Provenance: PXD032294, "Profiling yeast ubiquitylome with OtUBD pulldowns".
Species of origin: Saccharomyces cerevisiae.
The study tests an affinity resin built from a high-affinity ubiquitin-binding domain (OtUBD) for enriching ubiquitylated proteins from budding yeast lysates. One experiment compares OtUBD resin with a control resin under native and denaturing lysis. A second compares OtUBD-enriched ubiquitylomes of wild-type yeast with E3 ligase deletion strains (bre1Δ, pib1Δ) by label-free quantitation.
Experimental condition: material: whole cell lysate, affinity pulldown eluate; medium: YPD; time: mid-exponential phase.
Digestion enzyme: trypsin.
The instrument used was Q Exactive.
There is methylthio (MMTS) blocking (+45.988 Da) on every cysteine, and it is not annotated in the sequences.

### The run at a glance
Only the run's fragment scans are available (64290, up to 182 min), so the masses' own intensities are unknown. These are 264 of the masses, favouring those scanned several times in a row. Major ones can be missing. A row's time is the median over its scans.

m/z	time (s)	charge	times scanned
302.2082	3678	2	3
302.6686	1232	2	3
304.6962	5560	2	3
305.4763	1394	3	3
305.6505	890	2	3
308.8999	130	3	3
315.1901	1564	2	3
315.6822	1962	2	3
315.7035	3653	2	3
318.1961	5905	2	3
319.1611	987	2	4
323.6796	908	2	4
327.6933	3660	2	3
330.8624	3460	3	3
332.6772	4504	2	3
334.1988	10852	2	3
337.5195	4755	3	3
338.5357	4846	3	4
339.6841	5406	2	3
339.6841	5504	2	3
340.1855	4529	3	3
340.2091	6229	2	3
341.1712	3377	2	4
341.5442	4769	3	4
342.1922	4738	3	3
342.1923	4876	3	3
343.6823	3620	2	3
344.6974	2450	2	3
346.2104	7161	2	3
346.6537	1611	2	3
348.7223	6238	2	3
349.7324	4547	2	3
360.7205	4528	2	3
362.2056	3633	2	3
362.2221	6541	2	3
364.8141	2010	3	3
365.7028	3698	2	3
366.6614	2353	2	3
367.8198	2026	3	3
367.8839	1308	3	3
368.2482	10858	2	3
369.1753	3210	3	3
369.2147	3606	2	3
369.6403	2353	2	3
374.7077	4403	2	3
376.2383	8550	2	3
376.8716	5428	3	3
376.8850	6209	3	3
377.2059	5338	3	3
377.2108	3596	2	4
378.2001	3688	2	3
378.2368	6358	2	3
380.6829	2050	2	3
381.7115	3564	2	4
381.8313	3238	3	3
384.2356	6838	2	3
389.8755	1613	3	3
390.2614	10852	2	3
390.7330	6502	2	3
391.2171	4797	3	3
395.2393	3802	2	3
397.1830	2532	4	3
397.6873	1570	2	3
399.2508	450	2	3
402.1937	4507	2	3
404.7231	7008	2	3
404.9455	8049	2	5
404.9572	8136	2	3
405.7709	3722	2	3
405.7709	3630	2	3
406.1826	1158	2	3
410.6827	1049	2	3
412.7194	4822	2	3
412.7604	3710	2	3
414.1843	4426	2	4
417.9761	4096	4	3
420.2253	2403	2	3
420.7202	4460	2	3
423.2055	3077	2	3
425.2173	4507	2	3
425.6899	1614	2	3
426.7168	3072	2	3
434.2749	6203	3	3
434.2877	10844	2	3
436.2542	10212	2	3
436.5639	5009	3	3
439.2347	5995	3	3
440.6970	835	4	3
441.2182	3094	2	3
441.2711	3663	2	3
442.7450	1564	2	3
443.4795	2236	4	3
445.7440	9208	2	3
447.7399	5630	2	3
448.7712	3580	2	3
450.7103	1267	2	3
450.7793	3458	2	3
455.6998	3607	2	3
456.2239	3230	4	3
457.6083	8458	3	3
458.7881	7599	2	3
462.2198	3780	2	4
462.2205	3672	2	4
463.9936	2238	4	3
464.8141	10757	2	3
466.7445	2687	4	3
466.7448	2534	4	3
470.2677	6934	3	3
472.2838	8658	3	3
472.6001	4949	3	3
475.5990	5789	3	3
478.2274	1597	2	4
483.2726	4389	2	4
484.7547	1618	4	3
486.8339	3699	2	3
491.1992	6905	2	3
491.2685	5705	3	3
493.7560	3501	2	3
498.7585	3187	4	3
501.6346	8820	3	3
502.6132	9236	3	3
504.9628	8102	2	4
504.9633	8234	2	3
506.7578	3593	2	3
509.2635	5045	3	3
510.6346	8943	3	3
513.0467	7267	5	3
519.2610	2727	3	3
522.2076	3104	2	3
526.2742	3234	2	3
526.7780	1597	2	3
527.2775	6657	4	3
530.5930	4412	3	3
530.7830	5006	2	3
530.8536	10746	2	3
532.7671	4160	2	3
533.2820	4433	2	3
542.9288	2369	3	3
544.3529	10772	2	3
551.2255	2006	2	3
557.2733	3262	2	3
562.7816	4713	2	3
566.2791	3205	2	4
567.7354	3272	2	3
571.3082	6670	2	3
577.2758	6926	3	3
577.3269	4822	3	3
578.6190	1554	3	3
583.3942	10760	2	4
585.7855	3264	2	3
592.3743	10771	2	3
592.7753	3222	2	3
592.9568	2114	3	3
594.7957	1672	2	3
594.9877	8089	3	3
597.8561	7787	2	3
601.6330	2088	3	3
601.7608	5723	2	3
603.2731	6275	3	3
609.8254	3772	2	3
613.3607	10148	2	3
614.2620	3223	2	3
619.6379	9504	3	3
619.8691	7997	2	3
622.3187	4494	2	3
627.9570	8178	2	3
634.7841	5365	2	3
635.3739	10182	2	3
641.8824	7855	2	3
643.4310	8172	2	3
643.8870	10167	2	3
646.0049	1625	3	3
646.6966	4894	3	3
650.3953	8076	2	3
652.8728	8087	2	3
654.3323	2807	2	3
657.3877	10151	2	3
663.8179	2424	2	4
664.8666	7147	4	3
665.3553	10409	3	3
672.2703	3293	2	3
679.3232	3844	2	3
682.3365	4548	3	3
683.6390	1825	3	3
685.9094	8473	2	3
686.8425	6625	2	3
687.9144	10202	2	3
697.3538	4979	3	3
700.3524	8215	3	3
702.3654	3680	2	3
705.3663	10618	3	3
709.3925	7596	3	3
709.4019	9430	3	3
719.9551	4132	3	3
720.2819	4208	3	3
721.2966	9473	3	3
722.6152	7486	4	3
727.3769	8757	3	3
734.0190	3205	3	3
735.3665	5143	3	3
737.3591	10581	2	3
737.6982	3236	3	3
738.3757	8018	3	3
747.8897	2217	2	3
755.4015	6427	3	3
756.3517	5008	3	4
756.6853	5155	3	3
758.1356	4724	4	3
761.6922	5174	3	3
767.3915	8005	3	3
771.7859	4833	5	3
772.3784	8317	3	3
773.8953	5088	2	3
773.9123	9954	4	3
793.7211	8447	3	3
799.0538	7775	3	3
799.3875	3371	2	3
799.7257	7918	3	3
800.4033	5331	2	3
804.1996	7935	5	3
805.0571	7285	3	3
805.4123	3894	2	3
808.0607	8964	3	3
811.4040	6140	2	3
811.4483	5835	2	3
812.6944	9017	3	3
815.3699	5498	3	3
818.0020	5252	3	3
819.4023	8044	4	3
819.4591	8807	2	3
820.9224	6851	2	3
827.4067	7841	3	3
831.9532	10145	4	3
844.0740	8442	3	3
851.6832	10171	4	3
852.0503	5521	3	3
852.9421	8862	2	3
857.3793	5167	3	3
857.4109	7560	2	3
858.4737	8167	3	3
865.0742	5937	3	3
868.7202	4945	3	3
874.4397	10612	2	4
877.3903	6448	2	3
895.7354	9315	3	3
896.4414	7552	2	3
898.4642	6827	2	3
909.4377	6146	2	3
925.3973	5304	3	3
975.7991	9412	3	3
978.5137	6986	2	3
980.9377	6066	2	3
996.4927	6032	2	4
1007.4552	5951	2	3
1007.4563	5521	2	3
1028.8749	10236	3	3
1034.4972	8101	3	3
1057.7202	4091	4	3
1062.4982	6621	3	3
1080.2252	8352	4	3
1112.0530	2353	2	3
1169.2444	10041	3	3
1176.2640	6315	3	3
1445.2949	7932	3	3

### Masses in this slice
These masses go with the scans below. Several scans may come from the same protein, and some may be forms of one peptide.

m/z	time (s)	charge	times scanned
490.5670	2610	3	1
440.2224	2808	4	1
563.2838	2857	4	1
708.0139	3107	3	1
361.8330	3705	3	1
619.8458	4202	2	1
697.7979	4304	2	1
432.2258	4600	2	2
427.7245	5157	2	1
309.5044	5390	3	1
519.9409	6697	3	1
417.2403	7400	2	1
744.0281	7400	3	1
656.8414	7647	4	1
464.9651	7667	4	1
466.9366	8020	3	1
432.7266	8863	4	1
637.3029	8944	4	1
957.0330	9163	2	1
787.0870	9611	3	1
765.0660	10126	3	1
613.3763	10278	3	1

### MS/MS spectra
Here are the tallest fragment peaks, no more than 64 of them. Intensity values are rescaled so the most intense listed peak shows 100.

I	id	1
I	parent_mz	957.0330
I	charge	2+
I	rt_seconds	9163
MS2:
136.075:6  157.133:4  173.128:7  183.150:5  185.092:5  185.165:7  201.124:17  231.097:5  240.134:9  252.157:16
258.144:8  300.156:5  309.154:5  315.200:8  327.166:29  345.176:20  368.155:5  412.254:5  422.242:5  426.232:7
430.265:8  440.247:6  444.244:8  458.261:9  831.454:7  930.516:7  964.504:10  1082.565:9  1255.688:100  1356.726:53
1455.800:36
First choice: LSGSIVTPLDVENSLLQK [probable, 90%]
Explained peaks: 173.128 a2, 201.124 b2, 240.134 b3-H2O, 258.144 b3, 327.166 b4-H2O, 345.176 b4, 430.265 a5, 440.247 b5-H2O, 458.261 b5, 831.454 y7, 930.516 y8, 1255.688 y11, 1356.726 y12, 1455.800 y13

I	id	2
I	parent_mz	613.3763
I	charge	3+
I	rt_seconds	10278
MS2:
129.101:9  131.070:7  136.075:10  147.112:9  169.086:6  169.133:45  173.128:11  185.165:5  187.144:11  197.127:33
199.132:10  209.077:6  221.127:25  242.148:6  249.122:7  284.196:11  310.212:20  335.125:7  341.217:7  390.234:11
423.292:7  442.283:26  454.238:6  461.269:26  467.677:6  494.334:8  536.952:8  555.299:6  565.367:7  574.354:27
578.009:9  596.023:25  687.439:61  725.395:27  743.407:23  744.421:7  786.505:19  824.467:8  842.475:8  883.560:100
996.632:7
First choice: TFGPVALGVLPVILAAATK [secure, 99%]
Explained peaks: 129.101 y1-H2O, 147.112 y1, 169.133 internal PV-CO, 197.127 internal PV, 221.127 a2, 242.148 internal ALG, 249.122 b2, 284.196 internal VAL, 310.212 internal VLP, 341.217 internal VALG, 390.234 y4, 423.292 internal LPVI, 442.283 y9²⁺, 461.269 y5, 494.334 internal PVILA, 565.367 internal PVILAA, 574.354 y6, 687.439 y7, 725.395 b8-H2O, 743.407 b8, 786.505 y8, 824.467 b9-H2O, 842.475 b9, 883.560 y9, 996.632 y10

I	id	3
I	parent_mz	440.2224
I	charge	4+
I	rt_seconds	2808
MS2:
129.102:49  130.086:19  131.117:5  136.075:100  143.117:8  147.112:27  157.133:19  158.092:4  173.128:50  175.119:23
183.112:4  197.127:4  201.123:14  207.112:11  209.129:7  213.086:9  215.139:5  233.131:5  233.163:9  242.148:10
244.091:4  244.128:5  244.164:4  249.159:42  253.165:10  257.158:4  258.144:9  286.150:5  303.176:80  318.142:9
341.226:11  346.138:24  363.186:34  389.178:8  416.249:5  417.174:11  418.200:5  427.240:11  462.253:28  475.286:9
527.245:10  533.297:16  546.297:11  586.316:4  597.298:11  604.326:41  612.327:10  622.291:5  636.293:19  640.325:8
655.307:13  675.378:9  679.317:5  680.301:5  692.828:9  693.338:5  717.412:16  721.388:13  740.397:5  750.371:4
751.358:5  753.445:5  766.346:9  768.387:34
First choice: ALRPTGPDRGDGFDQR [probable, 90%]
Explained peaks: 157.133 a2, 158.092 y1-NH3, 175.119 y1, 286.150 y2-NH3, 303.176 y2, 341.226 b3, 418.200 y3, 597.298 b12²⁺, 622.291 y5, 675.378 b7-H2O

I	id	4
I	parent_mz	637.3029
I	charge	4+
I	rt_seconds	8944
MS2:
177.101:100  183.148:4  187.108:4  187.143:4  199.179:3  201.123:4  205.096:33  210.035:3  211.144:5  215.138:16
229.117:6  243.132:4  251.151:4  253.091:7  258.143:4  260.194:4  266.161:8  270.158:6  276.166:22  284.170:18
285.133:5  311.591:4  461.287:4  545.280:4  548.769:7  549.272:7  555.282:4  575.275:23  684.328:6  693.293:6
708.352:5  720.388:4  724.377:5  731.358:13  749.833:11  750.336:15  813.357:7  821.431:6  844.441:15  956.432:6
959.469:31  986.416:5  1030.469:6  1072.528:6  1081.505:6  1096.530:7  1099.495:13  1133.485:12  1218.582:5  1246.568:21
First choice: GFLTDREYYSAFHDIWNFHK [probable, 90%]
Explained peaks: 177.101 a2, 187.143 internal LT-CO, 201.123 internal DI-CO, 205.096 b2, 215.138 internal LT, 229.117 internal DI, 253.091 internal HD, 266.161 y2-H2O, 284.170 y2, 285.133 internal FH, 545.280 y4, 548.769 y8²⁺, 549.272 y8²⁺ M+1, 731.358 y5, 844.441 y6, 959.469 y7, 1096.530 y8

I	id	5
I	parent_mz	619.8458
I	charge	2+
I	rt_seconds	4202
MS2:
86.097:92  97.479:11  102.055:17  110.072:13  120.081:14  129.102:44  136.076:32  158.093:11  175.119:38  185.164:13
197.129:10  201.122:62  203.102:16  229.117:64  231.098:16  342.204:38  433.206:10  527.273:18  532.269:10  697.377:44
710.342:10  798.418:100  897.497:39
First choice: DILVTGISHQR [secure, 99%]
Explained peaks: 86.097 L/I immonium, 110.072 H immonium, 158.093 y1-NH3, 175.119 y1, 201.122 a2, 229.117 b2, 342.204 b3, 527.273 y4, 697.377 y6, 798.418 y7, 897.497 y8

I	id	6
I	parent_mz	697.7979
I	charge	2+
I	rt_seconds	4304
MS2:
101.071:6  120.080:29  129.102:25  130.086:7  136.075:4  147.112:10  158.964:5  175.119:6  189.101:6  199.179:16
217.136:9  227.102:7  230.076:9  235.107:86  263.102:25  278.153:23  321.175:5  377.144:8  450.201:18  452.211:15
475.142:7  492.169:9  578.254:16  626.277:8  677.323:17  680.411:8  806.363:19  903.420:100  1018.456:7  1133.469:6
First choice: unidentified

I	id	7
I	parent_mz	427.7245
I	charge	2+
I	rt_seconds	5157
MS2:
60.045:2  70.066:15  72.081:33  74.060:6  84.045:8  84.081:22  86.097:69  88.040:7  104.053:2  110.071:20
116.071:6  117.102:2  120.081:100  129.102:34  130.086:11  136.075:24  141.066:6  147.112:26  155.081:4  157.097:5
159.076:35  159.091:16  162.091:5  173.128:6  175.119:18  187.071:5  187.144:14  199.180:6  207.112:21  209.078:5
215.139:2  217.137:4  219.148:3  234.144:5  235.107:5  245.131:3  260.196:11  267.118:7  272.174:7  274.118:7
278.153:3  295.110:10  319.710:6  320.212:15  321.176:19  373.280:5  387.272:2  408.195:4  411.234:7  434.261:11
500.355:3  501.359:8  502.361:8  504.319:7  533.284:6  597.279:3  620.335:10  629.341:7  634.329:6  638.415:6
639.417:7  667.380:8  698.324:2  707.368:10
First choice: FSWISSK [secure, 99%]
Explained peaks: 60.045 S immonium, 84.081 K-NH3 immonium, 86.097 L/I immonium, 120.081 F immonium, 129.102 y1-H2O, 130.086 y1-NH3, 147.112 y1, 159.091 W immonium, 207.112 a2, 234.144 y2, 235.107 b2, 321.176 y3, 434.261 y4, 620.335 y5, 707.368 y6

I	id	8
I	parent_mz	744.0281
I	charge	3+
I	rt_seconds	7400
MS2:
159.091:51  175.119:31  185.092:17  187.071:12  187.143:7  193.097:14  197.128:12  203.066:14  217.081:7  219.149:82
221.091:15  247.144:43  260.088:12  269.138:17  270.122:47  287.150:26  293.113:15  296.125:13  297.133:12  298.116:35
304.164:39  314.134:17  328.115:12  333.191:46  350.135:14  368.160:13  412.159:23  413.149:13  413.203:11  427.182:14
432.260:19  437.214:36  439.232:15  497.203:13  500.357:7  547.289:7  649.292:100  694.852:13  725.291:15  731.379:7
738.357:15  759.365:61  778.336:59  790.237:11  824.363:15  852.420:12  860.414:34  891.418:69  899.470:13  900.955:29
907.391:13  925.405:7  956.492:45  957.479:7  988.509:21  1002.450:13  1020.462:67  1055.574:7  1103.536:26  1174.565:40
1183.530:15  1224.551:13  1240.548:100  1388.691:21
First choice: QWDPSEVTLADKTPDDVWK [secure, 99%]
Explained peaks: 159.091 W immonium, 287.150 a2, 296.125 internal PSE-H2O, 297.133 b2-H2O, 298.116 b2-NH3, 314.134 internal PSE, 328.115 internal PDD, 333.191 y2, 412.159 b3-H2O, 413.149 b3-NH3, 413.203 internal PSEV, 427.182 internal PDDV, 432.260 y3, 547.289 y4, 694.852 y12²⁺, 725.291 b6-H2O, 738.357 p-NH3³⁺, 759.365 y6, 824.363 b7-H2O, 852.420 y15²⁺, 860.414 y7, 900.955 y16²⁺, 925.405 b8-H2O, 988.509 y8, 1103.536 y9, 1174.565 y10, 1224.551 b11-H2O, 1388.691 y12

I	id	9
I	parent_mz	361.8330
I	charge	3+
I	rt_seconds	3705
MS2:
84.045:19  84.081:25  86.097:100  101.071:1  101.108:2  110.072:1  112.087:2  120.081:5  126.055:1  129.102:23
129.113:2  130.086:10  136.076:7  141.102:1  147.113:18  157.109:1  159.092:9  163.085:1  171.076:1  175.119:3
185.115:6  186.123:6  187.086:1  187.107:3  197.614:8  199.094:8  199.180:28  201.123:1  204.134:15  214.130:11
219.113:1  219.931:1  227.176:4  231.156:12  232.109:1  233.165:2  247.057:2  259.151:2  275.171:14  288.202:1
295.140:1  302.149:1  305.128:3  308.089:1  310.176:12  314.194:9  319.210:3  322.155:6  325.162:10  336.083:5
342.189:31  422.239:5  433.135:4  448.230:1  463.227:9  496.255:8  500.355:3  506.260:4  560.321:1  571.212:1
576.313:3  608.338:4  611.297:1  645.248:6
First choice: RGQPCWYK [secure, 99%]
Explained peaks: 84.045 Q-NH3 immonium, 84.081 K-NH3 immonium, 101.071 Q immonium, 101.108 K immonium, 112.087 R-NH3 immonium, 129.102 y1-H2O, 129.113 a1, 130.086 y1-NH3, 136.076 Y immonium, 147.113 y1, 159.092 W immonium, 163.085 b3-NH3²⁺, 214.130 b2, 310.176 y2, 314.194 a3, 325.162 b3-NH3, 342.189 b3, 433.135 internal PCW, 496.255 y3, 571.212 b5-NH3, 645.248 y4

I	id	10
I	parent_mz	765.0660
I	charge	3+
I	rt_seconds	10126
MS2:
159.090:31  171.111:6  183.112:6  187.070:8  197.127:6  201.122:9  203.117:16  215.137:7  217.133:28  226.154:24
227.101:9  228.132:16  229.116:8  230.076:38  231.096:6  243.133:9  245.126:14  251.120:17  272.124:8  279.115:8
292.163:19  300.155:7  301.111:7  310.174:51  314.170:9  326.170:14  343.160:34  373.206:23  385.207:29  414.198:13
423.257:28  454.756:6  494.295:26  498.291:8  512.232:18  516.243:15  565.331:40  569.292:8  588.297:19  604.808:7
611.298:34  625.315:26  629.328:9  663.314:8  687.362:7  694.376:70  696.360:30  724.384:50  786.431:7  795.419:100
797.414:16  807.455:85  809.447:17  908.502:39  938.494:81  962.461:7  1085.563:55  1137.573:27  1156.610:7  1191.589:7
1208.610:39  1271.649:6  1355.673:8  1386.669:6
First choice: VPEVGEIAINDAFMLEAAIYK [secure, 98%]
Explained peaks: 187.070 internal GE, 197.127 b2, 201.122 internal EV-CO, 215.137 internal EI-CO, 227.101 internal PE, 228.132 internal IN, 229.116 internal EV, 230.076 internal ND, 243.133 internal EI, 251.120 internal FM-CO, 272.124 internal EAA, 279.115 internal FM, 292.163 y2-H2O, 300.155 internal GEI, 301.111 internal NDA, 310.174 y2, 314.170 internal EIA, 326.170 b3, 343.160 internal IND, 385.207 internal LEAA, 414.198 internal AIND, 423.257 y3, 494.295 y4, 512.232 internal PEVGE, 565.331 y5, 611.298 b6, 625.315 internal PEVGEI, 694.376 y6, 724.384 b7, 795.419 b8, 807.455 y7, 908.502 b9, 938.494 y8, 1085.563 y9, 1137.573 b11, 1156.610 y10, 1191.589 b12-NH3, 1208.610 b12, 1355.673 b13

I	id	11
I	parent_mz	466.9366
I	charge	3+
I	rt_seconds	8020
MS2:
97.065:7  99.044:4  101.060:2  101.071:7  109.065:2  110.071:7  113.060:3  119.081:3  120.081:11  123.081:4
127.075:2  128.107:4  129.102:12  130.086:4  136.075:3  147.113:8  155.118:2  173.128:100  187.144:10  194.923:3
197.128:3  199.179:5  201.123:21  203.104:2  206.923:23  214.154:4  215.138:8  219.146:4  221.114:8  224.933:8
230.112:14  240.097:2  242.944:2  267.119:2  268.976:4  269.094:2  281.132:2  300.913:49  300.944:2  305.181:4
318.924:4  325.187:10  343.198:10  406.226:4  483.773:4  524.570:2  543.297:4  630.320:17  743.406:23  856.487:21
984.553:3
First choice: SILTQILSHTSAK [secure, 99%]
Explained peaks: 101.071 Q immonium, 110.071 H immonium, 129.102 y1-H2O, 130.086 y1-NH3, 147.113 y1, 173.128 a2, 187.144 internal LT-CO, 197.128 internal LT-H2O, 201.123 b2, 215.138 internal LT, 230.112 internal TQ, 305.181 y3, 325.187 internal LTQ-H2O, 343.198 internal LTQ, 406.226 y4, 483.773 y9-H2O²⁺, 630.320 y6, 743.406 y7, 856.487 y8, 984.553 y9

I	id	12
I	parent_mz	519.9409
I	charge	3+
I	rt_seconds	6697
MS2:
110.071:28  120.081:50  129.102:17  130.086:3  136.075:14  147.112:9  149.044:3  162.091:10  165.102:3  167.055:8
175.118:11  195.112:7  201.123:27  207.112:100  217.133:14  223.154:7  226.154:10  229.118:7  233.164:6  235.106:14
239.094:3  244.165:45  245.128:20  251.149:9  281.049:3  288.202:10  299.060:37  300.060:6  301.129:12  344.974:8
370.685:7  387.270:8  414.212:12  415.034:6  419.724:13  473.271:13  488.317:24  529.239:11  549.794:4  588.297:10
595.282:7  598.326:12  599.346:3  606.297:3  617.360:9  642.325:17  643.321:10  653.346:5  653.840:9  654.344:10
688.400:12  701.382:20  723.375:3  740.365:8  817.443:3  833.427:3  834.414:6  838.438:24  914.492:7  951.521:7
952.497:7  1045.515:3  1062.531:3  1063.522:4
First choice: SFQPFIHLDTQPK [secure, 99%]
Explained peaks: 110.071 H immonium, 120.081 F immonium, 129.102 y1-H2O, 130.086 y1-NH3, 147.112 y1, 201.123 internal LD-CO, 207.112 a2, 217.133 internal PF-CO, 223.154 internal IH-CO, 226.154 y2-H2O, 229.118 internal LD, 235.106 b2, 244.165 y2, 245.128 internal PF, 251.149 internal IH, 419.724 y7²⁺, 473.271 y4, 549.794 y9²⁺, 588.297 y5, 598.326 y10²⁺, 653.346 y11-H2O²⁺, 653.840 y11-NH3²⁺, 654.344 y11-NH3²⁺ M+1, 701.382 y6, 723.375 internal PFIHLD, 838.438 y7, 951.521 y8, 952.497 b8-H2O

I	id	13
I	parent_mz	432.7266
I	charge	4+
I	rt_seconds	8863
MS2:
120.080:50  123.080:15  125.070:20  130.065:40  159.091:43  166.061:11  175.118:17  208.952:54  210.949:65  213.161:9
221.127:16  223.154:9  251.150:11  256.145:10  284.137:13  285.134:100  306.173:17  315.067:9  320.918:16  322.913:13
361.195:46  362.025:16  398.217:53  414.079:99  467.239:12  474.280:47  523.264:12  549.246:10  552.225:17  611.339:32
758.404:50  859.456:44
First choice: FHLSTPWTFHIWR [secure, 99%]
Explained peaks: 120.080 F immonium, 159.091 W immonium, 175.118 y1, 223.154 internal HL-CO, 251.150 internal HL, 256.145 internal PW-CO, 284.137 internal PW, 285.134 b2, 306.173 y4²⁺, 361.195 y2, 398.217 b3, 467.239 b4-H2O, 474.280 y3, 611.339 y4, 758.404 y5, 859.456 y6

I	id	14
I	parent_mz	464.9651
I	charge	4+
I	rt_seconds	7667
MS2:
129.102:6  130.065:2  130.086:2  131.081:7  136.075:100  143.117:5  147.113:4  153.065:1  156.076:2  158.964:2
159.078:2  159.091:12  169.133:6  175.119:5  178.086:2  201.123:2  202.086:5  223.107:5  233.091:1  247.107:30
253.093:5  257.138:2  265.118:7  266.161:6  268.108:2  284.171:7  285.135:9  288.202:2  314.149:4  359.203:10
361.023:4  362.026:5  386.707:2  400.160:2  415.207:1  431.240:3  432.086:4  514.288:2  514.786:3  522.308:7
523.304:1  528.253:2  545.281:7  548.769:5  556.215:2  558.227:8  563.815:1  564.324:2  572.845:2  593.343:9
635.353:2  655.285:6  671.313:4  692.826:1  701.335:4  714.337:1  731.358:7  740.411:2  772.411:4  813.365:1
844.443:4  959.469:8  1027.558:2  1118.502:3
Against scan 4, the neutral mass is about 689.35 Da lighter. Recurring here: that scan's y2, y4, y5, y6, y7 and y8²⁺.
First choice: EYYSAFHDIWNFHK [secure, 99%]
Explained peaks: 129.102 y1-H2O, 130.086 y1-NH3, 136.075 Y immonium, 147.113 y1, 159.091 W immonium, 253.093 internal HD, 257.138 internal FH-CO, 265.118 a2, 266.161 y2-H2O, 284.171 y2, 285.135 internal FH, 400.160 internal FHD, 415.207 y9³⁺, 431.240 y3, 528.253 y4-NH3, 545.281 y4, 548.769 y8²⁺, 692.826 y11-NH3²⁺, 701.335 y11²⁺, 714.337 y5-NH3, 731.358 y5, 844.443 y6, 959.469 y7

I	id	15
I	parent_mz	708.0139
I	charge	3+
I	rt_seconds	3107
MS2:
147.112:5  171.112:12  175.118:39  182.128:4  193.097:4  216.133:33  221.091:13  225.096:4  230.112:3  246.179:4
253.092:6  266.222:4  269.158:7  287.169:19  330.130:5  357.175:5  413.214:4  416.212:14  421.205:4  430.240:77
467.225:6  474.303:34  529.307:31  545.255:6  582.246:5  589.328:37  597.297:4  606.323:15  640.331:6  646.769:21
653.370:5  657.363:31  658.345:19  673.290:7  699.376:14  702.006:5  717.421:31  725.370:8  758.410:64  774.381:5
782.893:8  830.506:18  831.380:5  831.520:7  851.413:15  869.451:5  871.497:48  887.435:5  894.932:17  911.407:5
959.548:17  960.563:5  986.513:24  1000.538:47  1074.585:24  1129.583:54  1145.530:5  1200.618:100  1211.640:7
First choice: YGLSHDHTHDEIKDTVVR [secure, 99%]
Explained peaks: 175.118 y1, 193.097 a2, 221.091 b2, 421.205 b4, 474.303 y4, 582.246 b10²⁺, 589.328 y5, 606.323 y10²⁺, 646.769 b11²⁺, 673.290 b6, 702.006 p-H2O³⁺, 717.421 y6, 725.370 y12²⁺, 774.381 y13-NH3²⁺, 782.893 y13²⁺, 830.506 y7, 851.413 y14²⁺, 894.932 y15²⁺, 911.407 b8, 959.548 y8, 1074.585 y9, 1211.640 y10

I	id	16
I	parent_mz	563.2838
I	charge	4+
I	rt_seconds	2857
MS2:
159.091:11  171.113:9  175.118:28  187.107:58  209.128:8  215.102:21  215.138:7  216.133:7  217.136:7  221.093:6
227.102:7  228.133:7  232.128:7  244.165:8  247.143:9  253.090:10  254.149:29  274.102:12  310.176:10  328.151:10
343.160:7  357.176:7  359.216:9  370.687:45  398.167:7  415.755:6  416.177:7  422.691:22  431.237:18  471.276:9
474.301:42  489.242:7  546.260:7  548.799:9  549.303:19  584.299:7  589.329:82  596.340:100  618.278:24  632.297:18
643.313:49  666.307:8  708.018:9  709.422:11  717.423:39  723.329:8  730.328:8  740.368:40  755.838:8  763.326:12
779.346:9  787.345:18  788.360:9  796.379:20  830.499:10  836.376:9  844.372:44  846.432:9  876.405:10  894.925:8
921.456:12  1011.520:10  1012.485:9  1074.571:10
Against scan 15, this peptide measures about 128.09 Da heavier. The peaks in common include that scan's y1, y4, y5, y6, y7, y9 and y15²⁺. Shifted by that mass: that scan's b4 to 549.303 (b5 here).
First choice: KYGLSHDHTHDEIKDTVVR [probable, 90%]
Explained peaks: 175.118 y1, 359.216 y6²⁺, 415.755 y7²⁺, 471.276 y8-H2O²⁺, 474.301 y4, 549.303 b5, 589.329 y5, 708.018 y18³⁺, 717.423 y6, 830.499 y7, 894.925 y15²⁺, 1074.571 y9

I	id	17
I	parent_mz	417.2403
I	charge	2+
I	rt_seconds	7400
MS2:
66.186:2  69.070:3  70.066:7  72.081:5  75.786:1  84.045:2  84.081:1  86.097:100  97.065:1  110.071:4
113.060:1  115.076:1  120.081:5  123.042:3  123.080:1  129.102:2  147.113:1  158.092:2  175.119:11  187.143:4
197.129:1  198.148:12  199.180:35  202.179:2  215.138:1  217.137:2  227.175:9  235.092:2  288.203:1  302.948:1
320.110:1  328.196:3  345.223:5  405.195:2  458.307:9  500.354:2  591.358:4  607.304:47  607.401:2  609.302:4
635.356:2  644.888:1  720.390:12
First choice: ILCLGIR [secure, 99%]
Explained peaks: 86.097 L/I immonium, 158.092 y1-NH3, 175.119 y1, 199.180 a2, 227.175 b2, 288.203 y2, 320.110 internal CLG, 328.196 y3-NH3, 345.223 y3, 458.307 y4, 607.304 y5, 720.390 y6

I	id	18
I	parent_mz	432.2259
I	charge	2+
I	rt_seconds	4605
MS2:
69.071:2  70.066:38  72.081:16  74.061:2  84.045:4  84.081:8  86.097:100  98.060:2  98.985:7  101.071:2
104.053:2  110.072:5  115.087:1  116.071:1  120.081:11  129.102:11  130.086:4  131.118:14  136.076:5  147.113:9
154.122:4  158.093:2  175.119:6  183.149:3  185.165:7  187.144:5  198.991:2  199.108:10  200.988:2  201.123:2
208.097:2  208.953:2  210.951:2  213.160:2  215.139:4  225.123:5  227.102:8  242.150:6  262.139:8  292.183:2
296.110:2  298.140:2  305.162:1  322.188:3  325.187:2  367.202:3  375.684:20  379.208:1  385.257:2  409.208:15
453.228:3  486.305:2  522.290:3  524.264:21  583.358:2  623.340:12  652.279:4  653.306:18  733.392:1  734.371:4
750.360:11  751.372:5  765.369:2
First choice: IPEAMFR [secure, 99%]
Explained peaks: 70.066 P immonium, 84.045 E-H2O immonium, 86.097 L/I immonium, 104.053 M immonium, 120.081 F immonium, 158.093 y1-NH3, 175.119 y1, 183.149 a2, 199.108 internal PE-CO, 227.102 internal PE, 298.140 internal PEA, 305.162 y2-NH3, 322.188 y2, 375.684 y6²⁺, 453.228 y3, 524.264 y4, 653.306 y5, 750.360 y6

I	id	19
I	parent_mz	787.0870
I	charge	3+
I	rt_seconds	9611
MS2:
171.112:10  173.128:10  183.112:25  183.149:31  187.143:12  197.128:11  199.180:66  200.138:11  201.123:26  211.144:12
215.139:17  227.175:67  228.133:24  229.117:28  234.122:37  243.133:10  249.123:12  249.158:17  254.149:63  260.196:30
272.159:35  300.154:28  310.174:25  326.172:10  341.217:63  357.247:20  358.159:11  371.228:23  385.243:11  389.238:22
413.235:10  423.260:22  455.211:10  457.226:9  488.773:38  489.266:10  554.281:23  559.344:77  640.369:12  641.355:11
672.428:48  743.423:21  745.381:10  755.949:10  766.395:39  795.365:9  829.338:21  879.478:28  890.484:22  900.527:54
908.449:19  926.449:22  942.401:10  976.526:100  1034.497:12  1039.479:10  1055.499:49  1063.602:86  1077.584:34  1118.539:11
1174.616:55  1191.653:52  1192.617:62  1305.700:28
First choice: IINLGEGDNEIQYDILGLEIK [secure, 99%]
Explained peaks: 171.112 internal LG, 199.180 a2, 200.138 internal IN-CO, 201.123 internal DI-CO, 215.139 internal EI-CO, 227.175 b2, 228.133 internal IN, 229.117 internal DI, 243.133 internal EI, 260.196 y2, 300.154 internal LGE, 341.217 b3, 371.228 y3-H2O, 389.238 y3, 413.235 internal LGLE, 559.344 y5, 640.369 b6, 672.428 y6, 908.449 b9-H2O, 926.449 b9, 1055.499 b10, 1063.602 y9, 1191.653 y10

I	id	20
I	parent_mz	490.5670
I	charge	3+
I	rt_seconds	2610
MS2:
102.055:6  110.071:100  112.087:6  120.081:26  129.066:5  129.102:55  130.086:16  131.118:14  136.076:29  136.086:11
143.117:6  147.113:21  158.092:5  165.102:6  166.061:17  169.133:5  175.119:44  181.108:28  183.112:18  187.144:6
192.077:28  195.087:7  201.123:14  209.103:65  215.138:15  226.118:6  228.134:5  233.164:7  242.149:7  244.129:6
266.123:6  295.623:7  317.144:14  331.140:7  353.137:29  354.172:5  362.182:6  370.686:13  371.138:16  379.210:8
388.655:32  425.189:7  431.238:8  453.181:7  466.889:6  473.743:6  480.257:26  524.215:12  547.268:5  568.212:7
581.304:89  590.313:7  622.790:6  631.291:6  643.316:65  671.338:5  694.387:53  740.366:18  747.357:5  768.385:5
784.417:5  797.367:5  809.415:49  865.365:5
First choice: AHGNSGHDITTFGR [secure, 99%]
Explained peaks: 110.071 H immonium, 112.087 R-NH3 immonium, 120.081 F immonium, 158.092 y1-NH3, 175.119 y1, 181.108 a2, 187.144 internal IT-CO, 195.087 internal HG, 209.103 b2, 215.138 internal IT, 266.123 b3, 331.140 b7²⁺, 362.182 y3-NH3, 379.210 y3, 388.655 b8²⁺, 466.889 y13³⁺, 473.743 y8²⁺, 480.257 y4, 524.215 b6, 581.304 y5, 622.790 y12-NH3²⁺, 631.291 y12²⁺, 694.387 y6, 809.415 y7

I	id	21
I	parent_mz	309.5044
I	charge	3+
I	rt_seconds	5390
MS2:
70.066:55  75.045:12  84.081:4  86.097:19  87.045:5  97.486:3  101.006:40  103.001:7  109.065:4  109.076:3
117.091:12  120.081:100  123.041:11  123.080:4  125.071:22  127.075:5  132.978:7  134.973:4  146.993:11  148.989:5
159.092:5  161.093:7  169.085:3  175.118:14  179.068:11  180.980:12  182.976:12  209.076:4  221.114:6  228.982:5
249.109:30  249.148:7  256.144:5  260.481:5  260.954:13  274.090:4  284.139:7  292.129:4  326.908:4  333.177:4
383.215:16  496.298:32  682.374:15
First choice: FPWLAHR [probable, 95%]
Explained peaks: 70.066 P immonium, 86.097 L/I immonium, 120.081 F immonium, 159.092 W immonium, 175.118 y1, 256.144 internal PW-CO, 260.481 y6³⁺, 284.139 internal PW, 333.177 y5-NH3²⁺, 383.215 y3, 496.298 y4, 682.374 y5

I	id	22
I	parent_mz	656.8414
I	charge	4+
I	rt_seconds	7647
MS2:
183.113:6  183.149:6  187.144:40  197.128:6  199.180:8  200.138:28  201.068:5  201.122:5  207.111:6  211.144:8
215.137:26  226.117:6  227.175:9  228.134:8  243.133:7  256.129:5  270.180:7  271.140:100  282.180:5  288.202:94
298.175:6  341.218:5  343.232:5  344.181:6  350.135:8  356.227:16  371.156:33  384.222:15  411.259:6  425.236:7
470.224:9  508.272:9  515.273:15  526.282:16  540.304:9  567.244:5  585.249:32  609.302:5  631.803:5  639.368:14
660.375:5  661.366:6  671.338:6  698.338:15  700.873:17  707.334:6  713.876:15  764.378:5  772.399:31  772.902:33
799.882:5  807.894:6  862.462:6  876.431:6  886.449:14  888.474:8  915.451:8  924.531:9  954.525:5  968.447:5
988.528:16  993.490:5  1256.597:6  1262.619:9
First choice: unassigned

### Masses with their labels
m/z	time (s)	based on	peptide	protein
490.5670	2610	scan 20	AHGNSGHDITTFGR	GAA1
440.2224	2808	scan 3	ALRPTGPDRGDGFDQR	THO2
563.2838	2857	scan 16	KYGLSHDHTHDEIKDTVVR	ZRT1
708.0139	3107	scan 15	YGLSHDHTHDEIKDTVVR	ZRT1
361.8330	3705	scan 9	RGQPCWYK	ERG20
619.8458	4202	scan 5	DILVTGISHQR	THO2
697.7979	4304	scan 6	no label	-
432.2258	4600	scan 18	IPEAMFR	GAA1
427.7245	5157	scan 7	FSWISSK	THO2
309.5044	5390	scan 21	FPWLAHR	HIR1
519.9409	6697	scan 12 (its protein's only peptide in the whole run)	SFQPFIHLDTQPK	OST5 (rests on one peptide)
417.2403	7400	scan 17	ILCLGIR	GAA1
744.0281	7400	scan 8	QWDPSEVTLADKTPDDVWK	ZRT1
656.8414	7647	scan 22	no label	-
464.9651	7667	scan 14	EYYSAFHDIWNFHK	PNC1
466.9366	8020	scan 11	SILTQILSHTSAK	YNR040W
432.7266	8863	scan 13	FHLSTPWTFHIWR	THO2
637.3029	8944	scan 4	GFLTDREYYSAFHDIWNFHK	PNC1
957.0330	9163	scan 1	LSGSIVTPLDVENSLLQK	SAM35
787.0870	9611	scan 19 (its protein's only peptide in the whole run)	IINLGEGDNEIQYDILGLEIK	TY1B-DR1 (or a close relative) (rests on one peptide)
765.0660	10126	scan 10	VPEVGEIAINDAFMLEAAIYK	ERG20
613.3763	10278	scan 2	TFGPVALGVLPVILAAATK	YNR040W

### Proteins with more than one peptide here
- Scans 2 and 11: 2 peptides of Uncharacterized protein YNR040W (YNR040W, P53736). These scans cover residues 89-107 and 225-237 of its 256 residues.
- Scans 3, 5, 7 and 13: 4 peptides of THO complex subunit 2 (THO2, P53552). These scans cover residues 142-148, 896-908, 992-1002 and 1465-1480 of its 1597 residues.
- Scans 4 and 14: 2 peptides of Nicotinamidase (PNC1, P53184). These scans cover residues 123-142 of its 216 residues.
- Scans 8, 15 and 16: 3 peptides of Zinc-regulated transporter 1 (ZRT1, P32804). These scans cover residues 11-29 and 154-172 of its 376 residues.
- Scans 9 and 10: 2 peptides of Farnesyl pyrophosphate synthase (ERG20, P08524). These scans cover residues 110-138 of its 352 residues.
- Scans 17, 18 and 20: 3 peptides of GPI transamidase component GAA1 (GAA1, P39012). These scans cover residues 273-279 and 307-327 of its 614 residues.